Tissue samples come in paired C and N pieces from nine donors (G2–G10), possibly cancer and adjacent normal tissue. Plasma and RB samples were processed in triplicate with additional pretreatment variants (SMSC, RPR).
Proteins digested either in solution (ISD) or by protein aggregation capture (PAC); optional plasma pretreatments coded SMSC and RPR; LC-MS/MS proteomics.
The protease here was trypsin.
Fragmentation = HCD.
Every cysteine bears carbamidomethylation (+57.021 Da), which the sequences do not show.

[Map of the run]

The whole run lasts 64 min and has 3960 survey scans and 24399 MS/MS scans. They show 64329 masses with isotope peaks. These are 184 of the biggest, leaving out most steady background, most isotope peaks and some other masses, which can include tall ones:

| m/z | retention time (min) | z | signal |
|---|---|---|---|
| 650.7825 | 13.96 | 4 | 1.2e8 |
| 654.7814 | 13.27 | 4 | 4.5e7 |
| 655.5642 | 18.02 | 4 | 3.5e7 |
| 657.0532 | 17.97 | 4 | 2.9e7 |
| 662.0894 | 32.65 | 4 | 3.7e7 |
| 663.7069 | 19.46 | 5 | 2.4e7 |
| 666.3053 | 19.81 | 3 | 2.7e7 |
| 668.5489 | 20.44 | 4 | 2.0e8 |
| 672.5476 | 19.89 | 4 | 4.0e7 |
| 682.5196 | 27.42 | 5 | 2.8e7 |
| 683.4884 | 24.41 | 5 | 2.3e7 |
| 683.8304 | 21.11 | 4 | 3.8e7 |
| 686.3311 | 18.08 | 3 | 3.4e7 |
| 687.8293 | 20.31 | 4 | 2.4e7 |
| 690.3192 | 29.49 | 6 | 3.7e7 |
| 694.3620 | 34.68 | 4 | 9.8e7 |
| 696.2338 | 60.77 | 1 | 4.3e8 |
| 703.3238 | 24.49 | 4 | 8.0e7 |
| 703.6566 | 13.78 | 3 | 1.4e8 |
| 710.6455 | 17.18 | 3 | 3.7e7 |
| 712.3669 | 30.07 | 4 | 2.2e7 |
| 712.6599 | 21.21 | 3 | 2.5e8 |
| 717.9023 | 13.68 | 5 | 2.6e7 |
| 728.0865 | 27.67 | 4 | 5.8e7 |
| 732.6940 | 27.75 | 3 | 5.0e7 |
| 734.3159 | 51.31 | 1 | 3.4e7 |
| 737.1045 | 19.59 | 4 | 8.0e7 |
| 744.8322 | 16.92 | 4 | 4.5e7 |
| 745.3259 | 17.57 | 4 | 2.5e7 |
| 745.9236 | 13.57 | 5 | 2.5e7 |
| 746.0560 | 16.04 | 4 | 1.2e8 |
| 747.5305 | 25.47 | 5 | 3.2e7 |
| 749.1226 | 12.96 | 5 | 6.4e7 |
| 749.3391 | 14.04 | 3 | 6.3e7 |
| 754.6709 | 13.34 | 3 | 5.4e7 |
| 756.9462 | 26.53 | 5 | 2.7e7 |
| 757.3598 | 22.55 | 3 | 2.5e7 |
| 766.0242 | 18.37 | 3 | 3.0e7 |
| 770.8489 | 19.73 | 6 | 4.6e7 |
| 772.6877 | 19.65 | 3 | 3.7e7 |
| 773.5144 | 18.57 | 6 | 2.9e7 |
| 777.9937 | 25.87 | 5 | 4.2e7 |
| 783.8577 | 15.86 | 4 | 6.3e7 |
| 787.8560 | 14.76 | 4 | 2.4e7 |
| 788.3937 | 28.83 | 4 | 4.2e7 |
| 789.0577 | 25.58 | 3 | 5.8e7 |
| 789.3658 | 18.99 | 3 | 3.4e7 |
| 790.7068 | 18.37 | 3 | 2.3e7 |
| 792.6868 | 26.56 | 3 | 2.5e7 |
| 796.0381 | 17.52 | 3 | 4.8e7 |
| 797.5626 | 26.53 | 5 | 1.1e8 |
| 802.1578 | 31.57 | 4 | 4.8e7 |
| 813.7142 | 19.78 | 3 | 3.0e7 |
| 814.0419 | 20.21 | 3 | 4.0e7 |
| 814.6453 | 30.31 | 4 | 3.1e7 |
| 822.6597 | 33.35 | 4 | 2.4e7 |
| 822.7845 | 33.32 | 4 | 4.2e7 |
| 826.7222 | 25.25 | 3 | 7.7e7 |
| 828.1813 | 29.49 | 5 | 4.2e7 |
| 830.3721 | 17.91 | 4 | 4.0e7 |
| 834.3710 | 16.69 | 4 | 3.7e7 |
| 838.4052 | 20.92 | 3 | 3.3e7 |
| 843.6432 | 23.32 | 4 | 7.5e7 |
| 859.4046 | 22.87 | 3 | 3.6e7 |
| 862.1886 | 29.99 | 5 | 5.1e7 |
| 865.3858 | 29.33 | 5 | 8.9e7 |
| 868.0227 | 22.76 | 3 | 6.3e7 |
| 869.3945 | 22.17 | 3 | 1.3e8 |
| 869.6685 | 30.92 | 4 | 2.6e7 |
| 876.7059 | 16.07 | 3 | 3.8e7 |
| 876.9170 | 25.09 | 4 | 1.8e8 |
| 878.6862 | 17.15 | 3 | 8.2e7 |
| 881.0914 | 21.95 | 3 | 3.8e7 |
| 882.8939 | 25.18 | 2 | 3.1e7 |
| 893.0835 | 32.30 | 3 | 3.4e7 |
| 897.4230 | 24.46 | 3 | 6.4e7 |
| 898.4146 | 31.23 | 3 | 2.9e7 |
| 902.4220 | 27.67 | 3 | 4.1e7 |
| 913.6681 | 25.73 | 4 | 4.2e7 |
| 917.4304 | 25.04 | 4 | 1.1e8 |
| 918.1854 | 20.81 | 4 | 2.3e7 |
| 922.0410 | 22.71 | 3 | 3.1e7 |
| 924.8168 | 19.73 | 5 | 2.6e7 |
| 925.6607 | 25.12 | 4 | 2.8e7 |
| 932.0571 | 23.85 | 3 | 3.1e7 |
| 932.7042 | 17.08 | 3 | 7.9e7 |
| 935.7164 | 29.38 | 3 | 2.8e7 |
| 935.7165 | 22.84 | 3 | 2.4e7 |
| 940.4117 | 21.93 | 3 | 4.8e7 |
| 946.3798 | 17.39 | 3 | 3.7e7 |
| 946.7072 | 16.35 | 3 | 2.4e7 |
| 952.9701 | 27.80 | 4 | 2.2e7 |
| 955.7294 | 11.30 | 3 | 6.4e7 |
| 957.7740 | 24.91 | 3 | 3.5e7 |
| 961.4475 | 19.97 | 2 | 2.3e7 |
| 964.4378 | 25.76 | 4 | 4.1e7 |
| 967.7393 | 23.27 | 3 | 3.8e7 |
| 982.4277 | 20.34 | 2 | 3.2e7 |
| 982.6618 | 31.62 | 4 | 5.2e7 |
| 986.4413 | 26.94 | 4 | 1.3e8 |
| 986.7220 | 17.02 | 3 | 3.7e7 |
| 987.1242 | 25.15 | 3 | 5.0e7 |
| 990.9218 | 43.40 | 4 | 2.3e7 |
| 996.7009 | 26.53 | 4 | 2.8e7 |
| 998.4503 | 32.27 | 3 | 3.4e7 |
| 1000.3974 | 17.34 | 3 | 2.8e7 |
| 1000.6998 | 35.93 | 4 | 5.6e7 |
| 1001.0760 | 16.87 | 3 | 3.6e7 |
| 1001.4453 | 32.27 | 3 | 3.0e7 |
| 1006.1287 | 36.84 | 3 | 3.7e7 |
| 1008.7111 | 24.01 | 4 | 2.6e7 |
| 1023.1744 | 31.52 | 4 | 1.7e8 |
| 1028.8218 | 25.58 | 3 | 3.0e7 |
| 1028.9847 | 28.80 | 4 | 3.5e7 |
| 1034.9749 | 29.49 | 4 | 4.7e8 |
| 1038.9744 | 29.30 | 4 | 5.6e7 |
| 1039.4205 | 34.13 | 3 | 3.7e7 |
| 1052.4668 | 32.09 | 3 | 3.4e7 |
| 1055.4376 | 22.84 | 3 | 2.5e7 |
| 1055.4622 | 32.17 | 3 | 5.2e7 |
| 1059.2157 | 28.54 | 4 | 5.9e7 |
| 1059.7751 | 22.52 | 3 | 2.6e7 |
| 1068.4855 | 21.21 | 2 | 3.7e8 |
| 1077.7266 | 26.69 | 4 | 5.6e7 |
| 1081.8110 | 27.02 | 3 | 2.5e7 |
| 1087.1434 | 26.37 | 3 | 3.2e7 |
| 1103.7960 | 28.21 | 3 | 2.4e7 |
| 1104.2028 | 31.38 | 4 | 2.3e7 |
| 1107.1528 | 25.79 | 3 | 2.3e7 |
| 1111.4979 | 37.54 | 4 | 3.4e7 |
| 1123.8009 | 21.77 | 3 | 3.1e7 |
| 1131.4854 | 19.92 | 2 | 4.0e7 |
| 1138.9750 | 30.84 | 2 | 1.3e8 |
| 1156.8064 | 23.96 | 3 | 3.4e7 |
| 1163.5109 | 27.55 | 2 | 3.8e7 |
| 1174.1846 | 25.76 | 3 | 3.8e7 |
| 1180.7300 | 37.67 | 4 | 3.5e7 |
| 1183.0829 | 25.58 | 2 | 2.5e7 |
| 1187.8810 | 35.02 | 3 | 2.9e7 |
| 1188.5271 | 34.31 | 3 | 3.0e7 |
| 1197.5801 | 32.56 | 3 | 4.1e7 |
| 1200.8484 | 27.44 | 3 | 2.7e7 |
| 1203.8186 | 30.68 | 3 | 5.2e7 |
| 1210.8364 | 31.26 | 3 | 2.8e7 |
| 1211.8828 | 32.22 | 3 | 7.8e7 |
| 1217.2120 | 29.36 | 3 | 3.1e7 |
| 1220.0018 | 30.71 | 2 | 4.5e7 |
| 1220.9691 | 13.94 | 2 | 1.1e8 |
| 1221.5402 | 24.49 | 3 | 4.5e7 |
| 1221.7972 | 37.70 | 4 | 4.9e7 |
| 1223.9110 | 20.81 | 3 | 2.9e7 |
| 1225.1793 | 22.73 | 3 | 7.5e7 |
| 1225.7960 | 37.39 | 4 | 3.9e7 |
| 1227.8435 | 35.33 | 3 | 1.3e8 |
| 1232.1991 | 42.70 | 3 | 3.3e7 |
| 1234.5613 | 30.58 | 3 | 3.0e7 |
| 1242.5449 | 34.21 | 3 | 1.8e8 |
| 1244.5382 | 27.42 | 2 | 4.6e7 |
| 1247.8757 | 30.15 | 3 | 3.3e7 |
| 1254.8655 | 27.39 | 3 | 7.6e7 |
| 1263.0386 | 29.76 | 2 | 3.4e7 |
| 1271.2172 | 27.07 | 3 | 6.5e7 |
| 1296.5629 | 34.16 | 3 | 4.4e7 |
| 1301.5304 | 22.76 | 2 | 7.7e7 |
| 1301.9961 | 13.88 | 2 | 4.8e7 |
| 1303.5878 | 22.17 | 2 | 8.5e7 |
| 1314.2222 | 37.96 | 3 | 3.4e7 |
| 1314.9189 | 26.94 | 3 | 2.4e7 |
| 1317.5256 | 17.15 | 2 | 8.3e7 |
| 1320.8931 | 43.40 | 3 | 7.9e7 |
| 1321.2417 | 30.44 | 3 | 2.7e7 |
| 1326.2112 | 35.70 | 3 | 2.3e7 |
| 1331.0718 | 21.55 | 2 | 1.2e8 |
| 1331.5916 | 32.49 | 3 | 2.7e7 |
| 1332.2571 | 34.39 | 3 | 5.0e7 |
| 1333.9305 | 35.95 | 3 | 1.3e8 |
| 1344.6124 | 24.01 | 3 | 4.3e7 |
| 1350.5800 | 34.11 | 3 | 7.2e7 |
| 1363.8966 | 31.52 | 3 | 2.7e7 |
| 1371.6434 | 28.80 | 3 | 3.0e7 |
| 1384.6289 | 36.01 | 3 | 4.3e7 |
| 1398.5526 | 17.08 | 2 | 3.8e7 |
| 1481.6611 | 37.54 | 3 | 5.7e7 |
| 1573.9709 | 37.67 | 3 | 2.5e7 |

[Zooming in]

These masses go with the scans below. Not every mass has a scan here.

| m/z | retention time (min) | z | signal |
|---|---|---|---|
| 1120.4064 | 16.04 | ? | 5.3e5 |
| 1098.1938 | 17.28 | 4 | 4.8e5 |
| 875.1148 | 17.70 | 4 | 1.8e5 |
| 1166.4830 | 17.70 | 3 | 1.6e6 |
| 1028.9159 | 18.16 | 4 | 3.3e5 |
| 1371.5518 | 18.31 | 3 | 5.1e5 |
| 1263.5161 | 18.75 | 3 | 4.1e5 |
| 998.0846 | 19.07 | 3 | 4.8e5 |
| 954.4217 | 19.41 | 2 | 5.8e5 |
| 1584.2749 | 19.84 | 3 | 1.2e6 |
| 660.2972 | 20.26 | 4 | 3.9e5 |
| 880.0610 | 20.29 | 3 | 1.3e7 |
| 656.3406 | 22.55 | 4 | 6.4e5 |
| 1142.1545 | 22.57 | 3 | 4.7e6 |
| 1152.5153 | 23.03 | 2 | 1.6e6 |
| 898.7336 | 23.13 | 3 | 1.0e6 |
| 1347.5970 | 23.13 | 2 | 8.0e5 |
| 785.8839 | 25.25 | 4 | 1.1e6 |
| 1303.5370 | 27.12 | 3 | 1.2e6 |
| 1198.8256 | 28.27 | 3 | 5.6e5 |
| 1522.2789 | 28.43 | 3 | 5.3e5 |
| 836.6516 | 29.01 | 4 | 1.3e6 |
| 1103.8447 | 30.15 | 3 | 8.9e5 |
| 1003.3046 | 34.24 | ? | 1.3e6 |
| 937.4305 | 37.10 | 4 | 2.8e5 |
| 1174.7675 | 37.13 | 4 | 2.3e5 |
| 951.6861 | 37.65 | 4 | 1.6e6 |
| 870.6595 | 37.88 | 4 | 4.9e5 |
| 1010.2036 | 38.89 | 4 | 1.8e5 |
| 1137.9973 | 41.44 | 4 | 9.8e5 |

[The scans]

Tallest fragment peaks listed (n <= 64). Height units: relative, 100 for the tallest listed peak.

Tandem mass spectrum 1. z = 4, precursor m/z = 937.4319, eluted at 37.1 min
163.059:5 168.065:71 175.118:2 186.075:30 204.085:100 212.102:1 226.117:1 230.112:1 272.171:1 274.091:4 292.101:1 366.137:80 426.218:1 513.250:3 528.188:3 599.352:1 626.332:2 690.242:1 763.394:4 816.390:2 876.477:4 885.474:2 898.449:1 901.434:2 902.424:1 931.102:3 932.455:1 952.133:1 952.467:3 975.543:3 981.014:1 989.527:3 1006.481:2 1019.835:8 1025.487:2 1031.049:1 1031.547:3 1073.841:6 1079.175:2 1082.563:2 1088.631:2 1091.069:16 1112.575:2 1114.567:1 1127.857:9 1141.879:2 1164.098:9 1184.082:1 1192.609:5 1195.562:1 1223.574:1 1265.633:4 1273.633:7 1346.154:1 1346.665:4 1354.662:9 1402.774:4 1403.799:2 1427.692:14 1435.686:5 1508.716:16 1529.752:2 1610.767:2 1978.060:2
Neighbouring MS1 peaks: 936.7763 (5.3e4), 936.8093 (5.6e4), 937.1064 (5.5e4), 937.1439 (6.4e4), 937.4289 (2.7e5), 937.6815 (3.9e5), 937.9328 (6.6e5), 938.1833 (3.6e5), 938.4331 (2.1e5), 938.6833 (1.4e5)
Explained peaks:
ion	m/z
ox HexNAc	204.085
ox HexHexNAc	366.137
ox HexNAc-2H2O	168.065
ox HexNAc-H2O	186.075
Y1^2	1091.069
Y1+Fuc^2	1164.098
Y4^2	1354.662
Y3^2	1273.633
Y5^2	1435.686
Y2^2	1192.609
y6	763.394
y12	1402.774
Y2+Fuc^2	1265.633
y7	876.477
ox Hex2HexNAc	528.188
y8	975.543
y4	513.250
Y0^2	989.527
y5	626.332
y1	175.118
y9	1088.631
Y0	1978.060
y3	426.218
Ranked matches:
* NSFNISNLLVLHLSHNR with an N-glycan of about 1769 Da, composition not settled (fairly confident, 90%)

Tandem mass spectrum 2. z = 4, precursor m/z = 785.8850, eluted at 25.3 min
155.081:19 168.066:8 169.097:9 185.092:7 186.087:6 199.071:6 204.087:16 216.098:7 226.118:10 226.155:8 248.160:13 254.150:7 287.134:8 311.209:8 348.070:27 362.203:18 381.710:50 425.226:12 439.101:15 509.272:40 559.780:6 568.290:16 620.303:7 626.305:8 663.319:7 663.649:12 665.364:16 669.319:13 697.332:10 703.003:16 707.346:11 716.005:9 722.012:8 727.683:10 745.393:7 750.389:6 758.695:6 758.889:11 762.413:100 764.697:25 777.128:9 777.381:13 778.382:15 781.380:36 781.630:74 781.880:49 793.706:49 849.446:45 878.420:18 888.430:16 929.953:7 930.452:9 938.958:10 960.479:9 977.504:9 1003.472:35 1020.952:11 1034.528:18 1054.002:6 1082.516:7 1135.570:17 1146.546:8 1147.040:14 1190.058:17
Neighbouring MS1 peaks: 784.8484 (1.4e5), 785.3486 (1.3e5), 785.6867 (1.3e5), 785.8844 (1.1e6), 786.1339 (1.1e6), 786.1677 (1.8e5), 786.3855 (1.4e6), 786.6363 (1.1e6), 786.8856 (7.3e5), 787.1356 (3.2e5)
Explained peaks:
ion	m/z
y7	762.413
parent-NH3^4	781.630
y7^2	381.710
b24^3	793.706
parent-NH3^4 13C	781.880
y8	849.446
y4	509.272
parent-H2O^4	781.380
b20^2	1003.472
b23^3	764.697
internal-PG	155.081
y3	362.203
y10	1034.528
b24^2	1190.058
y11	1135.570
b18^2	888.430
b21^3	703.003
y11^2	568.290
y6	665.364
b8	778.382
b23^2 13C	1147.040
y2	248.160
b20^3	669.319
y8^2	425.226
b15^2	758.889
b3	226.118
b19^2	938.958
b2	169.097
b19-H2O^2 13C	930.452
y9-NH3	960.479
y9	977.504
b19^3	626.305
b22^3	722.012
internal-TGQ	287.134
b23^2	1146.546
internal-PK	226.155
b22^2	1082.516
internal-SP	185.092
b19-H2O^2	929.953
y7-NH3	745.393
internal-PGV	254.150
internal-SQ	216.098
y11-NH3^2	559.780
b21^2	1054.002
internal-GQ	186.087
a8	750.389
Ranked matches:
* APGLSSQHPKPDTTVSGDTETGQSPGVFNTK (confident, 99%)

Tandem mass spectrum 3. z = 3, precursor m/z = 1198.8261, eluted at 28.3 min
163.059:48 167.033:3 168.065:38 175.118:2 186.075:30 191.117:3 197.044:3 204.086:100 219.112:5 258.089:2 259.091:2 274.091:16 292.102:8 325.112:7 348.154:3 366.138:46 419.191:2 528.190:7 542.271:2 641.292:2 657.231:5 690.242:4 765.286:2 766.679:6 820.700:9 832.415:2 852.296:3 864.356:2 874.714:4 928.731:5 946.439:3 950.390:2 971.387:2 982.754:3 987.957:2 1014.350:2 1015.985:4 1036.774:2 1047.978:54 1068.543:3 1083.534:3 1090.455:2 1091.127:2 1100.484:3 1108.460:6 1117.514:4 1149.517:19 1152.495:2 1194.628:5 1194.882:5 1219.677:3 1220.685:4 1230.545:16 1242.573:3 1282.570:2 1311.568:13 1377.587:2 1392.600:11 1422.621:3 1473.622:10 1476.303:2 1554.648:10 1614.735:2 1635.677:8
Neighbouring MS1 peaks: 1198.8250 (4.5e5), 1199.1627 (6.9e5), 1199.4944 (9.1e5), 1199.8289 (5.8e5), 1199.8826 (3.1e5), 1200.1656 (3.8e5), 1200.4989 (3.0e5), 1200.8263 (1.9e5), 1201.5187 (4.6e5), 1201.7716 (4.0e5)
Explained peaks:
ion	m/z
ox HexNAc	204.086
Y1^2	1047.978
ox HexHexNAc	366.138
ox HexNAc-2H2O	168.065
ox HexNAc-H2O	186.075
Y2^2	1149.517
Y3^2	1230.545
Y4^2	1311.568
Y5^2	1392.600
Y3^3	820.700
ox Hex2HexNAc	528.190
Y2^3	766.679
Y5^3	928.731
b2	219.112
Y4^3	874.714
a2	191.117
b10	1100.484
Y0^2	946.439
b3	348.154
b4	419.191
y1	175.118
b8	864.356
b7	765.286
Ranked matches:
* FAEAACDVVHVM[+15.9949]LNGSR carrying about 1703 Da of N-glycan of unsettled composition (fairly confident, 90%)

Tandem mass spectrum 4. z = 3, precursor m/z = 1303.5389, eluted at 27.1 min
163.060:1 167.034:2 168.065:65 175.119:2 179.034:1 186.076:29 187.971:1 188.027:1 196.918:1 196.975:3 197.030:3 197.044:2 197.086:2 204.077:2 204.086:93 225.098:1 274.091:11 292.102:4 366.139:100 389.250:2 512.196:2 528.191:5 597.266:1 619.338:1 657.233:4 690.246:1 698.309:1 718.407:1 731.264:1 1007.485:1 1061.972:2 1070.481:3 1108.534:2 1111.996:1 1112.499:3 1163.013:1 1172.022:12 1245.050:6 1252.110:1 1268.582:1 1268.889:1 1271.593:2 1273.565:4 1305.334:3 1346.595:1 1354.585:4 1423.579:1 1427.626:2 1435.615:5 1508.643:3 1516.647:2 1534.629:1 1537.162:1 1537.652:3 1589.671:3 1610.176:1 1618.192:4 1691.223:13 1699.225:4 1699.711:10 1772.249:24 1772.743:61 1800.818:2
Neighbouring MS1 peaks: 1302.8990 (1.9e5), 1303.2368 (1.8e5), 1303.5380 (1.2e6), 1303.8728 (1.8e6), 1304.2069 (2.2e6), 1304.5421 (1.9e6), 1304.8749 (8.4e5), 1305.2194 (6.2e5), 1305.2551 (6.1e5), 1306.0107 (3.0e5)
Explained peaks:
ion	m/z
ox HexHexNAc	366.139
ox HexNAc	204.086
ox HexNAc-2H2O	168.065
ox HexNAc-H2O	186.076
Y1^2	1172.022
Y1+Fuc^2	1245.050
ox Hex2HexNAc	528.191
Y4^2	1435.615
Y3^2	1354.585
Y2^2	1273.565
Y0^2	1070.481
Y5^2	1516.647
y1	175.119
y9	1108.534
ox HexHexNAcFuc	512.196
y3	389.250
y10	1271.593
Y2+Fuc^2	1346.595
y5	619.338
b7	698.309
internal-SH	225.098
y8	1007.485
y6	718.407
b6	597.266
Ranked matches:
* SDAVSHTGNYTCEVTELTR with an N-glycan of about 1769 Da, composition not settled (fairly confident, 90%)

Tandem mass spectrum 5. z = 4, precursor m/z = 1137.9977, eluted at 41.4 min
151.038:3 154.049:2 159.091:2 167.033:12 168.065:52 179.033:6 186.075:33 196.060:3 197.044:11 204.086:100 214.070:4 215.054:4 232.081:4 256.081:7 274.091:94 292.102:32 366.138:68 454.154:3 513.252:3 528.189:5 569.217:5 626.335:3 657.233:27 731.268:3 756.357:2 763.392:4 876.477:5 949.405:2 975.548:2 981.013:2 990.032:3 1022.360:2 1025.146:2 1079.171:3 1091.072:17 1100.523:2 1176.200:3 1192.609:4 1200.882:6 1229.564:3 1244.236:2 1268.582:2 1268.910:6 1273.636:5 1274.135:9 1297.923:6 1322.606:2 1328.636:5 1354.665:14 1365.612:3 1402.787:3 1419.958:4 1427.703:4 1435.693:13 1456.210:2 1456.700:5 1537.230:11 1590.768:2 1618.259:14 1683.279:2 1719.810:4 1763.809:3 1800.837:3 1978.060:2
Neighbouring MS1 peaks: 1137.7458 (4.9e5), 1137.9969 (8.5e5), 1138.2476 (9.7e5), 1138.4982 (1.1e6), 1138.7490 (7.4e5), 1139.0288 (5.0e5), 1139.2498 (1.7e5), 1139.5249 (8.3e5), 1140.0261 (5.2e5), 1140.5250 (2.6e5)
Explained peaks:
ion	m/z
ox HexNAc	204.086
ox NeuAc-H2O	274.091
ox HexHexNAc	366.138
ox HexNAc-2H2O	168.065
ox HexNAc-H2O	186.075
ox NeuAc	292.102
ox HexHexNAcNeuAc	657.233
Y1^2	1091.072
Y4^2	1354.665
Y5^2	1435.693
Y3^2 13C	1274.135
y7	876.477
ox Hex2HexNAc	528.189
Y3^2	1273.636
Y2^2	1192.609
y6	763.392
y4	513.252
y5	626.335
y12	1402.787
Y0	1978.060
y8	975.548
Ranked matches:
* NSFN[+2569.9046]ISNLLVLHLSHNR with an M+1 precursor (fairly confident, 90%)

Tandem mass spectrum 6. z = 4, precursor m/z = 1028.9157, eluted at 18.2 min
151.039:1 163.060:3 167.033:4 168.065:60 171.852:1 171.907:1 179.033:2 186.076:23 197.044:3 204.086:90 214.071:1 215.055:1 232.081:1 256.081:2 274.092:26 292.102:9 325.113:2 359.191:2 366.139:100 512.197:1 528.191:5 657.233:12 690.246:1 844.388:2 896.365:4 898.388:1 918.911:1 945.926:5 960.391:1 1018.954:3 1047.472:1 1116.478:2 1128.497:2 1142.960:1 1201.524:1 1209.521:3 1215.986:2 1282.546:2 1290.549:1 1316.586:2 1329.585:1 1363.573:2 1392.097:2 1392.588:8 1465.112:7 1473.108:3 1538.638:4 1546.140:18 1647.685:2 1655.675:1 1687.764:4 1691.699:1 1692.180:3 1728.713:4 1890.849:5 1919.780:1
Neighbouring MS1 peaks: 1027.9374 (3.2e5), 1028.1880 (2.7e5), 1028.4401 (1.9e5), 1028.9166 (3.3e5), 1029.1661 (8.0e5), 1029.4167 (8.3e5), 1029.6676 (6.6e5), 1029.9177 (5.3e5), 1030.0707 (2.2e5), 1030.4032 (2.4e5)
Explained peaks:
ion	m/z
ox HexHexNAc	366.139
ox HexNAc	204.086
ox HexNAc-2H2O	168.065
ox NeuAc-H2O	274.092
ox HexNAc-H2O	186.076
ox HexHexNAcNeuAc	657.233
ox NeuAc	292.102
ox Hex2HexNAc	528.191
Y1^2	945.926
Y1	1890.849
Y0	1687.764
Y1+Fuc^2	1018.954
Y4^2	1209.521
y3	359.191
Y3^2	1128.497
Y0^2	844.388
y10	1116.478
y12	1316.586
Y2^2	1047.472
ox HexHexNAcFuc	512.197
Y5^2	1290.549
b13	1329.585
Ranked matches:
* NASVSISHNSCTAPDK and an N-glycan of composition HexNAc5Hex6Fuc1NeuAc1 (+2424.867 Da), position not fixed by the fragments (fairly confident, 90%)

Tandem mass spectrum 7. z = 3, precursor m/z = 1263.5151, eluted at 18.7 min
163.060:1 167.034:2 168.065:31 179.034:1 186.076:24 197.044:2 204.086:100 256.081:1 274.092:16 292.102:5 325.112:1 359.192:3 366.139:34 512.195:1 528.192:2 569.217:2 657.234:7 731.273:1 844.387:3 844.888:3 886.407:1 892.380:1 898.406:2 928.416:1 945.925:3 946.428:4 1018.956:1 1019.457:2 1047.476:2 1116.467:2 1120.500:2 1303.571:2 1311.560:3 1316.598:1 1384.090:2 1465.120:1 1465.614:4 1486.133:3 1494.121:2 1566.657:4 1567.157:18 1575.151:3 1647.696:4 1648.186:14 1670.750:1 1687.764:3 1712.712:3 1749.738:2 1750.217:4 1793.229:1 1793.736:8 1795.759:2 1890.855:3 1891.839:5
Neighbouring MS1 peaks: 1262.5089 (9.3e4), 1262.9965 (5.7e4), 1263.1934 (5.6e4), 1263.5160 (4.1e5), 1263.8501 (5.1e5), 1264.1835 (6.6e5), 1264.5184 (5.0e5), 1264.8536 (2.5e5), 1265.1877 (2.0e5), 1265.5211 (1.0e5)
Explained peaks:
ion	m/z
ox HexNAc	204.086
ox HexHexNAc	366.139
ox HexNAc-2H2O	168.065
ox HexNAc-H2O	186.076
ox NeuAc-H2O	274.092
ox HexHexNAcNeuAc	657.234
ox NeuAc	292.102
Y1^2 13C	946.428
Y1	1890.855
Y0^2 13C	844.888
Y0	1687.764
y3	359.192
Y1^2	945.925
b13-H2O	1311.560
Y0^2	844.387
ox Hex2HexNAc	528.192
Y1+Fuc^2 13C	1019.457
Y2^2	1047.476
y10	1116.467
Y2+Fuc^2	1120.500
y12	1316.598
ox HexHexNAcFuc	512.195
y8	892.380
Y1+Fuc^2	1018.956
Ranked matches:
* NASVSISHNSCTAPDK with an N-glycan of composition HexNAc5Hex4Fuc1NeuAc1 (+2100.761 Da) (unlocalised) (fairly confident, 90%)

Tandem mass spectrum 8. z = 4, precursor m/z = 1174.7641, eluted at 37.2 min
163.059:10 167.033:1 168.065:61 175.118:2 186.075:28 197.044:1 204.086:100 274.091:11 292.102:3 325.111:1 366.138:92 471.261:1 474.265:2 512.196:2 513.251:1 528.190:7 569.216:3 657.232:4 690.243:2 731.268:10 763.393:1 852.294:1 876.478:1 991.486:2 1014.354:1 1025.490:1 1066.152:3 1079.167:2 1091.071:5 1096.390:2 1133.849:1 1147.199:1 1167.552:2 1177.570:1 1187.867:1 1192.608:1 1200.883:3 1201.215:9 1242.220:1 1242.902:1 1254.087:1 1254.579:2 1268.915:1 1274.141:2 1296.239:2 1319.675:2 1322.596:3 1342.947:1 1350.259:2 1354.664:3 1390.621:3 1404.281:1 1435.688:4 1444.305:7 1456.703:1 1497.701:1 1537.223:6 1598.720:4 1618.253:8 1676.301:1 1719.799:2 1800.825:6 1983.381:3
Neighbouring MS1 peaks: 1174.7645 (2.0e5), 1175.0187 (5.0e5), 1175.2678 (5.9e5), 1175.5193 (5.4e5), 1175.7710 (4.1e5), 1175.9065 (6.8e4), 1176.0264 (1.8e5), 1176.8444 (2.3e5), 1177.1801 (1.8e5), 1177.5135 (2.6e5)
Explained peaks:
ion	m/z
ox HexNAc	204.086
ox HexHexNAc	366.138
ox HexNAc-2H2O	168.065
ox HexNAc-H2O	186.075
ox NeuAc-H2O	274.091
ox Hex2HexNAc	528.190
Y1^2	1091.071
ox HexHexNAcNeuAc	657.232
Y5^2	1435.688
Y4^2	1354.664
ox NeuAc	292.102
y1	175.118
ox HexHexNAcFuc	512.196
Y2^2	1192.608
y4	513.251
y7	876.478
y6	763.393
Ranked matches:
* NSFN[+2715.9626]ISNLLVLHLSHNR with an M+2 precursor (fairly confident, 90%)

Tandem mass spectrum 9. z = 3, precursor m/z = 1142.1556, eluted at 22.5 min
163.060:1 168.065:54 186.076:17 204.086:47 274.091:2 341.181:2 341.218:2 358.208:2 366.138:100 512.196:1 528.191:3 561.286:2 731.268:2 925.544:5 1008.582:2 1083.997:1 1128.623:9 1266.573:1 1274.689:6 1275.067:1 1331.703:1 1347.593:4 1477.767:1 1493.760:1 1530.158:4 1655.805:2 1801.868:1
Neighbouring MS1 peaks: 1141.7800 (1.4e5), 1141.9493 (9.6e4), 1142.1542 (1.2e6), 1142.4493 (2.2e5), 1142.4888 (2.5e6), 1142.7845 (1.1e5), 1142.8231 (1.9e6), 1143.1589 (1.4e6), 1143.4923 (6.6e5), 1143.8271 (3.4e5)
Explained peaks:
ion	m/z
ox HexHexNAc	366.138
ox HexNAc-2H2O	168.065
ox HexNAc	204.086
ox HexNAc-H2O	186.076
Y1	1128.623
Y1+Fuc	1274.689
Y0	925.544
ox Hex2HexNAc	528.191
Y4	1655.805
y3	358.208
y3-NH3	341.181
b3	341.218
Y2	1331.703
ox HexHexNAcFuc	512.196
Y2+Fuc	1477.767
Y3	1493.760
Ranked matches:
* LLNINPN[+2498.9039]K (fairly confident, 90%)

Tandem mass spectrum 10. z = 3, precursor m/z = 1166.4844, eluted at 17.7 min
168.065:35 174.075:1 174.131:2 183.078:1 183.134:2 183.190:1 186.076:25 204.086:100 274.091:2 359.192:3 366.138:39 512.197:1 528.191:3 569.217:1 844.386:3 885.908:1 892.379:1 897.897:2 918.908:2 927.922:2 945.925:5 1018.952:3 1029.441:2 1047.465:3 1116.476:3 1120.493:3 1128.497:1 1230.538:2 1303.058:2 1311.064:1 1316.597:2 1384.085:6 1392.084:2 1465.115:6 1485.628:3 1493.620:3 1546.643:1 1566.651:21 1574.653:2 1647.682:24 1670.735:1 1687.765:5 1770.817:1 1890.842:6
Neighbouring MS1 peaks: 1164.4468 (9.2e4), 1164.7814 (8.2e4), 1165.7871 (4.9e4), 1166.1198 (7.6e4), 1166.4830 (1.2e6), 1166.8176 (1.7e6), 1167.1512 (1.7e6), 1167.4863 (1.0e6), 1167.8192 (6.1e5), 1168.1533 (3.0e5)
Explained peaks:
ion	m/z
ox HexNAc	204.086
ox HexHexNAc	366.138
ox HexNAc-2H2O	168.065
ox HexNAc-H2O	186.076
Y1	1890.842
Y1^2	945.925
Y0	1687.765
Y0^2	844.386
y3	359.192
Y2+Fuc^2	1120.493
ox Hex2HexNAc	528.191
Y1+Fuc^2	1018.952
y10	1116.476
Y2^2	1047.465
y12	1316.597
y9	1029.441
y8	892.379
Y3^2	1128.497
ox HexHexNAcFuc	512.197
Ranked matches:
* NASVSISHNSCTAPDK plus an N-glycan of composition HexNAc5Hex4Fuc1 (+1809.666 Da), site not determined (fairly confident, 90%)

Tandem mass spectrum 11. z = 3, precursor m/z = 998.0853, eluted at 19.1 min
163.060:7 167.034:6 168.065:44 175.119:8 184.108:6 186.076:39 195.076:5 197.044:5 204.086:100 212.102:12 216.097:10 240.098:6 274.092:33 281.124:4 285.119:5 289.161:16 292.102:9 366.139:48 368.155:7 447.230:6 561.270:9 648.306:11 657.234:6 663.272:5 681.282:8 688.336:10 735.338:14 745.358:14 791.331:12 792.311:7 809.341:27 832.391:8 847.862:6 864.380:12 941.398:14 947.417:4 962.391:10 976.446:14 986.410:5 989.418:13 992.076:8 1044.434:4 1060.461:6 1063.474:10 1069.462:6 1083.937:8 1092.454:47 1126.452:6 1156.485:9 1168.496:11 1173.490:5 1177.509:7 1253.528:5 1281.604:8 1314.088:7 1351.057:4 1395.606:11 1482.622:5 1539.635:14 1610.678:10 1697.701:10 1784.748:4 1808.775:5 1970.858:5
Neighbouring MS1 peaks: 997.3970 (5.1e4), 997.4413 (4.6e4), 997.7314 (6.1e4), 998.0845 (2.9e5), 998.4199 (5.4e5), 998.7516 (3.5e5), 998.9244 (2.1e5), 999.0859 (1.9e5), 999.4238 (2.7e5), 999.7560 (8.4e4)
Explained peaks:
ion	m/z
y20^2	1092.454
b7	809.341
y3	289.161
y8	735.338
b7-H2O	791.331
y9	864.380
y7	648.306
b2	216.097
b14	1610.678
y18^2	962.391
y21^2	1156.485
y6	561.270
y1	175.119
b6	681.282
y20-NH3^2	1083.937
parent-H2O^3	992.076
b7-NH3	792.311
y20-CH4SO^2	1060.461
y11	1126.452
b9	1069.462
b6-H2O	663.272
b13	1482.622
b3-H2O	285.119
y10-CH4SO	947.417
Ranked matches:
* QSSYSQQPYNNQGQQQN[+0.9840]M[+15.9949]ESSGSQGGR (tentative, 60%)
* QSSYSQQPYNN[+0.9840]QGQQQNM[+15.9949]ESSGSQGGR (doubtful, 15%)
* QSSYSQQPYN[+0.9840]NQGQQQNM[+15.9949]ESSGSQGGR (doubtful, 10%)
* QSSYSQQPYNNQGQQ[+0.9840]QNM[+15.9949]ESSGSQGGR (doubtful, 10%)

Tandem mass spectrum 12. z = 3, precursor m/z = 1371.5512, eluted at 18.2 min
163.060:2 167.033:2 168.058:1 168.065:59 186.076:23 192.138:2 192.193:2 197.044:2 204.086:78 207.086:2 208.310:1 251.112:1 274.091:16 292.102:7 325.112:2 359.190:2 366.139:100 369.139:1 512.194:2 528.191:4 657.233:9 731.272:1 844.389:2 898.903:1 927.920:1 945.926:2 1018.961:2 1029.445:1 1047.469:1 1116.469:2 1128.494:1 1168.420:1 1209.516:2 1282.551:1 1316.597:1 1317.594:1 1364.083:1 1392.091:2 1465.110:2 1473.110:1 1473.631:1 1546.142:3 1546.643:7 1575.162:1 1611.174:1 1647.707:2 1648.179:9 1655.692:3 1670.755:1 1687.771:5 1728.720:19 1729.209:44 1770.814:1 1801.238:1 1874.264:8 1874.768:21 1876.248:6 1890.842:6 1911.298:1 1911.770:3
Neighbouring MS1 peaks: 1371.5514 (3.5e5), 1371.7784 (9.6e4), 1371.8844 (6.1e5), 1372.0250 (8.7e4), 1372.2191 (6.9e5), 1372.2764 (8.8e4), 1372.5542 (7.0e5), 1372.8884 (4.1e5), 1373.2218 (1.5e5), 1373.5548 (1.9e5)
Explained peaks:
ion	m/z
ox HexHexNAc	366.139
ox HexNAc	204.086
ox HexNAc-2H2O	168.065
ox HexNAc-H2O	186.076
ox NeuAc-H2O	274.091
ox HexHexNAcNeuAc	657.233
ox NeuAc	292.102
Y1	1890.842
Y0	1687.771
ox Hex2HexNAc	528.191
Y1^2	945.926
y3	359.190
Y4^2	1209.516
Y0^2	844.389
Y1+Fuc^2	1018.961
y10	1116.469
ox HexHexNAcFuc	512.194
Y3^2	1128.494
y12 13C	1317.594
y12	1316.597
Y2^2	1047.469
y9	1029.445
Ranked matches:
* NASVSISHNSCTAPDK plus an N-glycan of composition HexNAc5Hex6Fuc1NeuAc1 (+2424.867 Da), site not determined (fairly confident, 90%)

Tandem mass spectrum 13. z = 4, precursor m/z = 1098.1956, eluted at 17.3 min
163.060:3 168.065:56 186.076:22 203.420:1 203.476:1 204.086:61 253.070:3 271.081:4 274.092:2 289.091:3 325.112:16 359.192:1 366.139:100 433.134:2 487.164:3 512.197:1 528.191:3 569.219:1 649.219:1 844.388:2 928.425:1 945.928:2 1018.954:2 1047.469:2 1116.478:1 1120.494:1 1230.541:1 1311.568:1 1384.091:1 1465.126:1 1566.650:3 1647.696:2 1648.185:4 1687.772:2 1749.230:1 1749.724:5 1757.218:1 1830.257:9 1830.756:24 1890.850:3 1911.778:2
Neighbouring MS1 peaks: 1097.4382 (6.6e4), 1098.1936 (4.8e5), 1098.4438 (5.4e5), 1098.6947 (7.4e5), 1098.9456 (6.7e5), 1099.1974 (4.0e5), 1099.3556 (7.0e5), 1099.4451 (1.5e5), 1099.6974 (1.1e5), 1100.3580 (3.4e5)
Explained peaks: none made
Ranked matches: unidentified

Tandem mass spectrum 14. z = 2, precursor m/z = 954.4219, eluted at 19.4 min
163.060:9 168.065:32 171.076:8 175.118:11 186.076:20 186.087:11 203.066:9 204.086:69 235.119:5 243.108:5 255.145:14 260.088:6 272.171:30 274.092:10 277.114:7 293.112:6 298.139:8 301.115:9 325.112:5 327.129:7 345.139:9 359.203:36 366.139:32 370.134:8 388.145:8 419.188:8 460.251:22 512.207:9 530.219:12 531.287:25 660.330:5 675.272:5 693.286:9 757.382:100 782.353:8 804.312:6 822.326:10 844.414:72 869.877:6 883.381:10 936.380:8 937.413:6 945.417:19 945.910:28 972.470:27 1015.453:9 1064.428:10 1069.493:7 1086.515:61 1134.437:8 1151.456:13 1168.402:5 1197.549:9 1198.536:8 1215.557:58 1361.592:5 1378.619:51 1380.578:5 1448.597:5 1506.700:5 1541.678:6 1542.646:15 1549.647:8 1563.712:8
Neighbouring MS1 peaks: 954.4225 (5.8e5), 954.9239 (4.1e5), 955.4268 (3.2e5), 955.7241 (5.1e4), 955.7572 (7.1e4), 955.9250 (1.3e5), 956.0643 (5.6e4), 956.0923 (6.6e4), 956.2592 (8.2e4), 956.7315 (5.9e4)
Explained peaks:
ion	m/z
y7	757.382
y8	844.414
y10	1086.515
y11	1215.557
y12	1378.619
y3	359.203
y2	272.171
parent-NH3^2	945.910
y9	972.470
y5	531.287
y4	460.251
parent-H2O^2	945.417
y2-NH3	255.145
b11	1151.456
b6	530.219
y1	175.118
internal-GQ	186.087
b10	1064.428
y16^2	883.381
b8	822.326
b7	693.286
internal-SD	203.066
b4	345.139
b6-H2O	512.207
internal-DGQ	301.115
y11-H2O	1197.549
internal-SDGQ	388.145
y14^2	782.353
y11-NH3	1198.536
b11-NH3	1134.437
y14	1563.712
internal-PEA	298.139
b15	1549.647
b4-H2O	327.129
y10-NH3	1069.493
internal-YE	293.112
b8-H2O	804.312
internal-SDG	260.088
b14	1448.597
y12-NH3	1361.592
internal-NQ	243.108
b7-H2O	675.272
y6	660.330
Ranked matches:
* AASDGQYENQSPEATSPR (confident, 99%)

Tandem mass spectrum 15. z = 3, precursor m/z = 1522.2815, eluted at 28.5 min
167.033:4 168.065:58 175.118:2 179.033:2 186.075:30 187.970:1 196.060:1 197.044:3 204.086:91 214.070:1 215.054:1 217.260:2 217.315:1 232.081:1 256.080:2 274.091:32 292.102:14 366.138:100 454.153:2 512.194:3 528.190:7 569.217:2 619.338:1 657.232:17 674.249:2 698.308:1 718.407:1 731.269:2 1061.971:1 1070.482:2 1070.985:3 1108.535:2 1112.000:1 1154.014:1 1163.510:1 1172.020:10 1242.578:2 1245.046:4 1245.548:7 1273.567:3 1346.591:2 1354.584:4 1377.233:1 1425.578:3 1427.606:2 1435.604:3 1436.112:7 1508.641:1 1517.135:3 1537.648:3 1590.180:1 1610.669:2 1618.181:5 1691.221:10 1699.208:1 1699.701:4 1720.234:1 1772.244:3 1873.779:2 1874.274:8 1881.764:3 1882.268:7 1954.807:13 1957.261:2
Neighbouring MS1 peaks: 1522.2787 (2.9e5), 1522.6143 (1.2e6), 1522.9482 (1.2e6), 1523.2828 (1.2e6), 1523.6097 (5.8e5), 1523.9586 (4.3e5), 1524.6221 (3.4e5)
Explained peaks:
ion	m/z
ox HexHexNAc	366.138
ox HexNAc	204.086
ox HexNAc-2H2O	168.065
ox NeuAc-H2O	274.091
ox HexNAc-H2O	186.075
ox HexHexNAcNeuAc	657.232
ox NeuAc	292.102
Y1^2	1172.020
Y1+Fuc^2 13C	1245.548
Y4^2 13C	1436.112
ox Hex2HexNAc	528.190
Y3^2	1354.584
Y1+Fuc^2	1245.046
ox HexHexNAcFuc	512.194
Y2^2	1273.567
Y4^2	1435.604
Y0^2 13C	1070.985
Y2+Fuc^2	1346.591
Y0^2	1070.482
y9	1108.535
y1	175.118
b7	698.308
y6	718.407
y5	619.338
Ranked matches:
* SDAVSHTGN[+2424.8671]YTCEVTELTR (fairly confident, 90%)

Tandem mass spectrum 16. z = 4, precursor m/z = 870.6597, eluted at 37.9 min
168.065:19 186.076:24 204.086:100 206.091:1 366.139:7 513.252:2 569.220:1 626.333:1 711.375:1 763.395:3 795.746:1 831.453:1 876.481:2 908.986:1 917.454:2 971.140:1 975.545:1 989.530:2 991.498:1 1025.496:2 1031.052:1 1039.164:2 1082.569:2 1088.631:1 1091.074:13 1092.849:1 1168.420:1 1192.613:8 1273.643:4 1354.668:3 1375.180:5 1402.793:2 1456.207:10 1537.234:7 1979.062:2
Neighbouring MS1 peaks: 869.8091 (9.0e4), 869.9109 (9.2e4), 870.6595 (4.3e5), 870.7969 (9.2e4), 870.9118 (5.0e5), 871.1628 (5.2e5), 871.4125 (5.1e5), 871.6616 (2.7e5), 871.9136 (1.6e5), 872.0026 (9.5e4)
Explained peaks:
ion	m/z
ox HexNAc	204.086
ox HexNAc-H2O	186.076
ox HexNAc-2H2O	168.065
Y1^2	1091.074
Y2^2	1192.613
ox HexHexNAc	366.139
Y3^2	1273.643
y6	763.395
Y4^2	1354.668
Y0^2	989.530
y4	513.252
y12	1402.793
y7	876.481
y8	975.545
y5	626.333
y9	1088.631
Ranked matches:
* NSFN[+1501.5553]ISNLLVLHLSHNR (fairly confident, 90%)

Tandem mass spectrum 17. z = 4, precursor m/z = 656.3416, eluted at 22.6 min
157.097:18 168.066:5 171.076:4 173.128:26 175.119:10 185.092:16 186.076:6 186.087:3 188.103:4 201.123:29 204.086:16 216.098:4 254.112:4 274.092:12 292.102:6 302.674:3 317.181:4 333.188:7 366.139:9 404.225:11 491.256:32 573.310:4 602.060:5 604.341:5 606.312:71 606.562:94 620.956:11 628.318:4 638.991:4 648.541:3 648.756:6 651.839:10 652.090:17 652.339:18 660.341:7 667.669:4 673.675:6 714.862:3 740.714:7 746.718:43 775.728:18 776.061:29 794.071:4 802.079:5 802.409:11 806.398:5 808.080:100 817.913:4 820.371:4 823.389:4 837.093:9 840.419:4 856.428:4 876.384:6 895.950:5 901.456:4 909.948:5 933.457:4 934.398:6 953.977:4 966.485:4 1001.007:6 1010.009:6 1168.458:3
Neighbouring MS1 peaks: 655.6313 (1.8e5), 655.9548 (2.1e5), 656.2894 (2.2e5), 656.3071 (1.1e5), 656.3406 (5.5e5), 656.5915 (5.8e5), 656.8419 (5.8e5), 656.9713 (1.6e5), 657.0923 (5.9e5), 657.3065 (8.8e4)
Explained peaks:
ion	m/z
y25^3	808.080
y25^4 13C	606.562
y25^4	606.312
y23^3	746.718
y5	491.256
y24^3 13C	776.061
b2	201.123
a2	173.128
parent-NH3^4 13C	652.339
internal-SP-CO	157.097
y24^3	775.728
parent-NH3^4	652.090
internal-SP	185.092
y4	404.225
y1	175.119
parent-H2O^4	651.839
y26^3	837.093
y3	333.188
b21-H2O^2	1001.007
b21^2	1010.009
b21^3	673.675
y6	604.341
y18^2	856.428
b20^2	966.485
y6^2	302.674
Ranked matches:
* LSPSPSSRVTVSRATSSSSGSLSATGR (fairly confident, 90%)
Probably mixed in: VDCTQHYELCSGNQVR/3 at m/z 655.96, with y5 573.310, y6 660.341, y7 820.371, y8 933.457

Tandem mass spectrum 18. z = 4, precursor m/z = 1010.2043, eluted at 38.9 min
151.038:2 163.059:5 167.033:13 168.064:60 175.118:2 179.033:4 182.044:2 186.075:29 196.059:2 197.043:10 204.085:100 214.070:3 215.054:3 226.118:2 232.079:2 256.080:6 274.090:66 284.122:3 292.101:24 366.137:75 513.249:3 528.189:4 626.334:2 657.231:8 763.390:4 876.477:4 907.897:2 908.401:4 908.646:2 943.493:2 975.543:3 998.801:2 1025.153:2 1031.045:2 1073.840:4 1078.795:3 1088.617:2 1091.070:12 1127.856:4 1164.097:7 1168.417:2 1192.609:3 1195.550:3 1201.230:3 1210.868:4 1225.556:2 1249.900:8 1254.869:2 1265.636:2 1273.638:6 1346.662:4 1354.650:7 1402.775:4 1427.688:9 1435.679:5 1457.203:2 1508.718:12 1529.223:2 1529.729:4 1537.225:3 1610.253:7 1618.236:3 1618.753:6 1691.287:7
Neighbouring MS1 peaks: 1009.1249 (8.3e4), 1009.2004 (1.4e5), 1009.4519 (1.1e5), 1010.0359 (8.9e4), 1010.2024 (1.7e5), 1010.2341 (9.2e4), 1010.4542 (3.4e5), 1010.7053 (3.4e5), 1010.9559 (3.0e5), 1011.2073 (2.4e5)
Explained peaks:
ion	m/z
ox HexNAc	204.085
ox HexHexNAc	366.137
ox NeuAc-H2O	274.090
ox HexNAc-2H2O	168.064
ox HexNAc-H2O	186.075
ox NeuAc	292.101
Y1^2	1091.070
ox HexHexNAcNeuAc	657.231
Y1+Fuc^2	1164.097
Y4^2	1354.650
Y3^2	1273.638
Y5^2	1435.679
y7	876.477
y6	763.390
ox Hex2HexNAc	528.189
y12	1402.775
y4	513.249
Y2^2	1192.609
y8	975.543
y5	626.334
y1	175.118
y9	1088.617
Y2+Fuc^2	1265.636
Ranked matches:
* NSFN[+2059.7349]ISNLLVLHLSHNR (fairly confident, 90%)

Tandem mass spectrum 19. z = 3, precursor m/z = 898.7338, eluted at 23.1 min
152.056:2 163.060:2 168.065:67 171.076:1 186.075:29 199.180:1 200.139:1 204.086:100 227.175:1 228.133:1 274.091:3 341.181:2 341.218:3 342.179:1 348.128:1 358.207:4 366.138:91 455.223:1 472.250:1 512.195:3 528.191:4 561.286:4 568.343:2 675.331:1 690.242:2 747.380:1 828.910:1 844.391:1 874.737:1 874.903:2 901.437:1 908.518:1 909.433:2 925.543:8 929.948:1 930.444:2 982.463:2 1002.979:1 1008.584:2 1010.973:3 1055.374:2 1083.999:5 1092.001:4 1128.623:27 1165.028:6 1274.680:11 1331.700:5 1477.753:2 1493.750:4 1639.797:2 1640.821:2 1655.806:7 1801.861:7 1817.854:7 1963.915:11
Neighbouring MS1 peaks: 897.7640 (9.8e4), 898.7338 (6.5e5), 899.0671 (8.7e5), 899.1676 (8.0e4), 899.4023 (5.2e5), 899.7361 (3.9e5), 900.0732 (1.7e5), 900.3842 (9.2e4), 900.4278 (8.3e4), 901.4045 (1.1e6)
Explained peaks:
ion	m/z
ox HexNAc	204.086
ox HexHexNAc	366.138
ox HexNAc-2H2O	168.065
ox HexNAc-H2O	186.075
Y1	1128.623
Y1+Fuc	1274.680
Y0	925.543
Y4	1655.806
Y5	1817.854
Y2	1331.700
ox Hex2HexNAc	528.191
y3	358.207
Y3	1493.750
b3	341.218
ox HexHexNAcFuc	512.195
b5	568.343
y3-NH3	341.181
Y5^2	909.433
Y2+Fuc	1477.753
internal-LN	228.133
y4-NH3	455.223
y4	472.250
Y3^2	747.380
internal-LN-CO	200.139
b2	227.175
a2	199.180
Ranked matches:
* LLNINPN[+1768.6395]K (fairly confident, 90%)

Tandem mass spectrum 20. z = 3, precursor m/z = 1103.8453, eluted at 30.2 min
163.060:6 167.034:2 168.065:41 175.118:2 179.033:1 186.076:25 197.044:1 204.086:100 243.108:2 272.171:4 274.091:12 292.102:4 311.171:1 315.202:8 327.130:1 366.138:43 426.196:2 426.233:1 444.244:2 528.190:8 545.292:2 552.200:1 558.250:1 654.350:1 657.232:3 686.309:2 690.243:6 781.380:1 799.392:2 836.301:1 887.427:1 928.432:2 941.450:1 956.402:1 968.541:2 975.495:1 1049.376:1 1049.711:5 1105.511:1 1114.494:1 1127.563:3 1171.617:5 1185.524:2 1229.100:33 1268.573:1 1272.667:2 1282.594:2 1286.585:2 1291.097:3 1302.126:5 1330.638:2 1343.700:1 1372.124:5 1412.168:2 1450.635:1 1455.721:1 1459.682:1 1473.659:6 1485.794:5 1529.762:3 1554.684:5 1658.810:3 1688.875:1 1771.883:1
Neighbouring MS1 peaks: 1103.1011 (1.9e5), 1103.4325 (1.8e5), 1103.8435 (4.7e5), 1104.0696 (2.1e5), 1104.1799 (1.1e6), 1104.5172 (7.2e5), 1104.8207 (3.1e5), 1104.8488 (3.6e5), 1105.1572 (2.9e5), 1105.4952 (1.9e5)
Explained peaks:
ion	m/z
ox HexNAc	204.086
ox HexHexNAc	366.138
ox HexNAc-2H2O	168.065
Y1^2	1229.100
ox HexNAc-H2O	186.076
y3	315.202
ox Hex2HexNAc	528.190
Y0^2	1127.563
Y2^2	1330.638
b13	1286.585
b8	799.392
internal-NQ	243.108
b7	686.309
b12	1185.524
y4	444.244
b5-H2O	426.196
b9	928.432
y5	545.292
y9	968.541
b4-H2O	327.130
internal-PVN	311.171
Y2^3	887.427
b13-H2O	1268.573
y14	1455.721
Y3^3	941.450
y4-H2O	426.233
b11	1114.494
b6	558.250
b8-H2O	781.380
Ranked matches:
* ADGTVNQIEGEATPVNLTEPAK plus an N-glycan near 1054 Da; its composition is open, taking the precursor as the M+1 isotope peak (fairly confident, 90%)

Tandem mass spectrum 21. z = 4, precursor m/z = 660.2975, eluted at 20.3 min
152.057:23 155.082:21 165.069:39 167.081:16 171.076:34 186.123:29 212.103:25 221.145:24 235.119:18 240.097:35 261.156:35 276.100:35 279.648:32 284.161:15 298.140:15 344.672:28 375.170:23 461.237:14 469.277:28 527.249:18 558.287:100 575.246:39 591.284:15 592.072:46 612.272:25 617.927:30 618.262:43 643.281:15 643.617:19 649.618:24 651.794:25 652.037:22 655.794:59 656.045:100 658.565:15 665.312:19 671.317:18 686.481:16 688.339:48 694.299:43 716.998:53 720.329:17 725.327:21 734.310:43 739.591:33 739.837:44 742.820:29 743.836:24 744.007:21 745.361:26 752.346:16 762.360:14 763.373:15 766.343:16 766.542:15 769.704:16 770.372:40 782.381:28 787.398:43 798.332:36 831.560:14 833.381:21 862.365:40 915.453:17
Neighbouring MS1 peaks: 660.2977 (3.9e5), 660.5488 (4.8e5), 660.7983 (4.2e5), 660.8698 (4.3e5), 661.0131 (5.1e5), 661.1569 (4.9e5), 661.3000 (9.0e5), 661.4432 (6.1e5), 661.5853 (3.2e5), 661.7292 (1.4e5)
Explained peaks:
ion	m/z
y5	558.287
parent-NH3^4	656.045
parent-H2O^4	655.794
y18^3	716.998
b5	618.262
y7	787.398
b12^2	734.310
b14^2	862.365
y7-NH3	770.372
b13^2	798.332
y2	261.156
b2	276.100
y5^2	279.648
b2-CH4SO	212.103
b3	375.170
y8	915.453
internal-PHVEEQ	720.329
internal-PAE	298.140
y4	461.237
Ranked matches:
* M[+15.9949]QVDQEEPHVEEQQQQTPAENK (confident, 99%)

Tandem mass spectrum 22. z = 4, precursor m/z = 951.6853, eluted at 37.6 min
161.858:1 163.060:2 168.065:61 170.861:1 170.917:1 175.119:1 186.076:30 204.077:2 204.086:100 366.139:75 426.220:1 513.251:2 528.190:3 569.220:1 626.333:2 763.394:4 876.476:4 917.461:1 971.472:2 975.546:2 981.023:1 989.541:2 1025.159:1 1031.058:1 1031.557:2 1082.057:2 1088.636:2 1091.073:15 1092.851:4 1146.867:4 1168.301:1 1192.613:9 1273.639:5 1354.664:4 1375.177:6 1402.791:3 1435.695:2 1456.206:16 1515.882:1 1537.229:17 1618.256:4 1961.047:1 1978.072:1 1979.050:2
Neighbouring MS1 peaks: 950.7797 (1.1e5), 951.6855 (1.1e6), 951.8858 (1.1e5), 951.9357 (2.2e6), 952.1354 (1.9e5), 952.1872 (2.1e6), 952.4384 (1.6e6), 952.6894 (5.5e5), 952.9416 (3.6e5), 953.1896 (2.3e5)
Explained peaks:
ion	m/z
ox HexNAc	204.086
ox HexHexNAc	366.139
ox HexNAc-2H2O	168.065
ox HexNAc-H2O	186.076
Y1^2	1091.073
Y2^2	1192.613
Y3^2	1273.639
y6	763.394
y7	876.476
Y4^2	1354.664
y12	1402.791
ox Hex2HexNAc	528.190
Y5^2	1435.695
y8	975.546
y4	513.251
y5	626.333
Y0^2	989.541
y9	1088.636
y13	1515.882
Y0	1978.072
y3	426.220
y1	175.119
Ranked matches:
* NSFN[+1825.6610]ISNLLVLHLSHNR (fairly confident, 90%)

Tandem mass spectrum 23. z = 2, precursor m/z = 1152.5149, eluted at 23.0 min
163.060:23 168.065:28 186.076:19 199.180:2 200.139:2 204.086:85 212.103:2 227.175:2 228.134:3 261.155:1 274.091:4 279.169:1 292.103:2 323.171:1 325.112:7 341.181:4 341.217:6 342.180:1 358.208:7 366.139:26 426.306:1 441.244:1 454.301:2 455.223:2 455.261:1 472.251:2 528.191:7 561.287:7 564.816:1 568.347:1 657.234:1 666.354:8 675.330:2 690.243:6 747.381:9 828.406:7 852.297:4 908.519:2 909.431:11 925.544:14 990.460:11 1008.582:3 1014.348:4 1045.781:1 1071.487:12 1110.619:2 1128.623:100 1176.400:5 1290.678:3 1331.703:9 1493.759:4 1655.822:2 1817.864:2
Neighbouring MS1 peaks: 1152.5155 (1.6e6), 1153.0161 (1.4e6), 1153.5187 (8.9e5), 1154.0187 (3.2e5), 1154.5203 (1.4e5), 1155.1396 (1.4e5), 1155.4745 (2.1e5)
Explained peaks:
ion	m/z
Y1	1128.623
ox HexNAc	204.086
ox HexNAc-2H2O	168.065
ox HexHexNAc	366.139
ox HexNAc-H2O	186.076
Y0	925.544
Y5^2	909.431
Y3^2	747.381
Y2	1331.703
Y2^2	666.354
y3	358.208
ox Hex2HexNAc	528.191
Y4^2	828.406
b3	341.217
y3-NH3	341.181
Y3	1493.759
internal-LN	228.134
y4-NH3	455.223
internal-NP	212.103
y4	472.251
b2	227.175
b4	454.301
internal-LN-CO	200.139
a2	199.180
Y5	1817.864
b5	568.347
Y1^2	564.816
a4	426.306
internal-LNIN	455.261
y2	261.155
Ranked matches:
* LLNINPNK, glycosylated (about 1378 Da of glycan, composition uncertain) (fairly confident, 90%)

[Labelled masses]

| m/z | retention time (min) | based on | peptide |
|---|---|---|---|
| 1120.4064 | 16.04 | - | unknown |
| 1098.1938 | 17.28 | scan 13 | unknown |
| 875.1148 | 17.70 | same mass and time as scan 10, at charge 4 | NASVSISHNSCTAPDK plus an N-glycan of composition HexNAc5Hex4Fuc1 (+1809.666 Da), site not determined |
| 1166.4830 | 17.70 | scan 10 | NASVSISHNSCTAPDK, carrying an N-glycan of composition HexNAc5Hex4Fuc1 (+1809.666 Da) at an undetermined site |
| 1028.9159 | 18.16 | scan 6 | NASVSISHNSCTAPDK with an N-glycan of composition HexNAc5Hex6Fuc1NeuAc1 (+2424.867 Da); the site is not settled |
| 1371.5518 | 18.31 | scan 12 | NASVSISHNSCTAPDK with an N-glycan of composition HexNAc5Hex6Fuc1NeuAc1 (+2424.867 Da) (unlocalised) |
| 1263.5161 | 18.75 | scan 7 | NASVSISHNSCTAPDK with an N-glycan of composition HexNAc5Hex4Fuc1NeuAc1 (+2100.761 Da); the site is not settled |
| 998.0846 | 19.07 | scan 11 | QSSYSQQPYNNQGQQQN[+0.9840]M[+15.9949]ESSGSQGGR (site uncertain) |
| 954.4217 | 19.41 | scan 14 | AASDGQYENQSPEATSPR |
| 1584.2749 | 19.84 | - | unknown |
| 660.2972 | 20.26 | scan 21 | M[+15.9949]QVDQEEPHVEEQQQQTPAENK |
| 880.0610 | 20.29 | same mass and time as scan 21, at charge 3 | M[+15.9949]QVDQEEPHVEEQQQQTPAENK |
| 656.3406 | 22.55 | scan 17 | LSPSPSSRVTVSRATSSSSGSLSATGR |
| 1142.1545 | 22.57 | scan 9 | LLNINPN[+2498.9039]K |
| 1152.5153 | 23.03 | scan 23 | LLNINPNK with an N-glycan of about 1378 Da, composition not settled |
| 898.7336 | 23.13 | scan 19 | LLNINPN[+1768.6395]K |
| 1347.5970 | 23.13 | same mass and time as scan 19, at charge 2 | LLNINPN[+1768.6395]K |
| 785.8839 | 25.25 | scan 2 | APGLSSQHPKPDTTVSGDTETGQSPGVFNTK |
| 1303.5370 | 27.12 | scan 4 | SDAVSHTGNYTCEVTELTR plus an N-glycan near 1769 Da; its composition is open |
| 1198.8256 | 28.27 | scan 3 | FAEAACDVVHVM[+15.9949]LNGSR carrying about 1703 Da of N-glycan of unsettled composition |
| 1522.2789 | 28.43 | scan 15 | SDAVSHTGN[+2424.8671]YTCEVTELTR |
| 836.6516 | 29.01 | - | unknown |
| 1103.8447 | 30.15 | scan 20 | ADGTVNQIEGEATPVNLTEPAK carrying about 1054 Da of N-glycan of unsettled composition, taking the precursor as the M+1 isotope peak |
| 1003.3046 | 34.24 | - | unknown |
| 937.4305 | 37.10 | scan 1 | NSFNISNLLVLHLSHNR, glycosylated (about 1769 Da of glycan, composition uncertain) |
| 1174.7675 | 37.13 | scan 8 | NSFN[+2715.9626]ISNLLVLHLSHNR with an M+2 precursor |
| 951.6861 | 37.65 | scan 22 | NSFN[+1825.6610]ISNLLVLHLSHNR |
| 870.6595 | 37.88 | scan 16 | NSFN[+1501.5553]ISNLLVLHLSHNR |
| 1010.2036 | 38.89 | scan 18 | NSFN[+2059.7349]ISNLLVLHLSHNR |
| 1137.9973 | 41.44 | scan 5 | NSFN[+2569.9046]ISNLLVLHLSHNR with an M+1 precursor |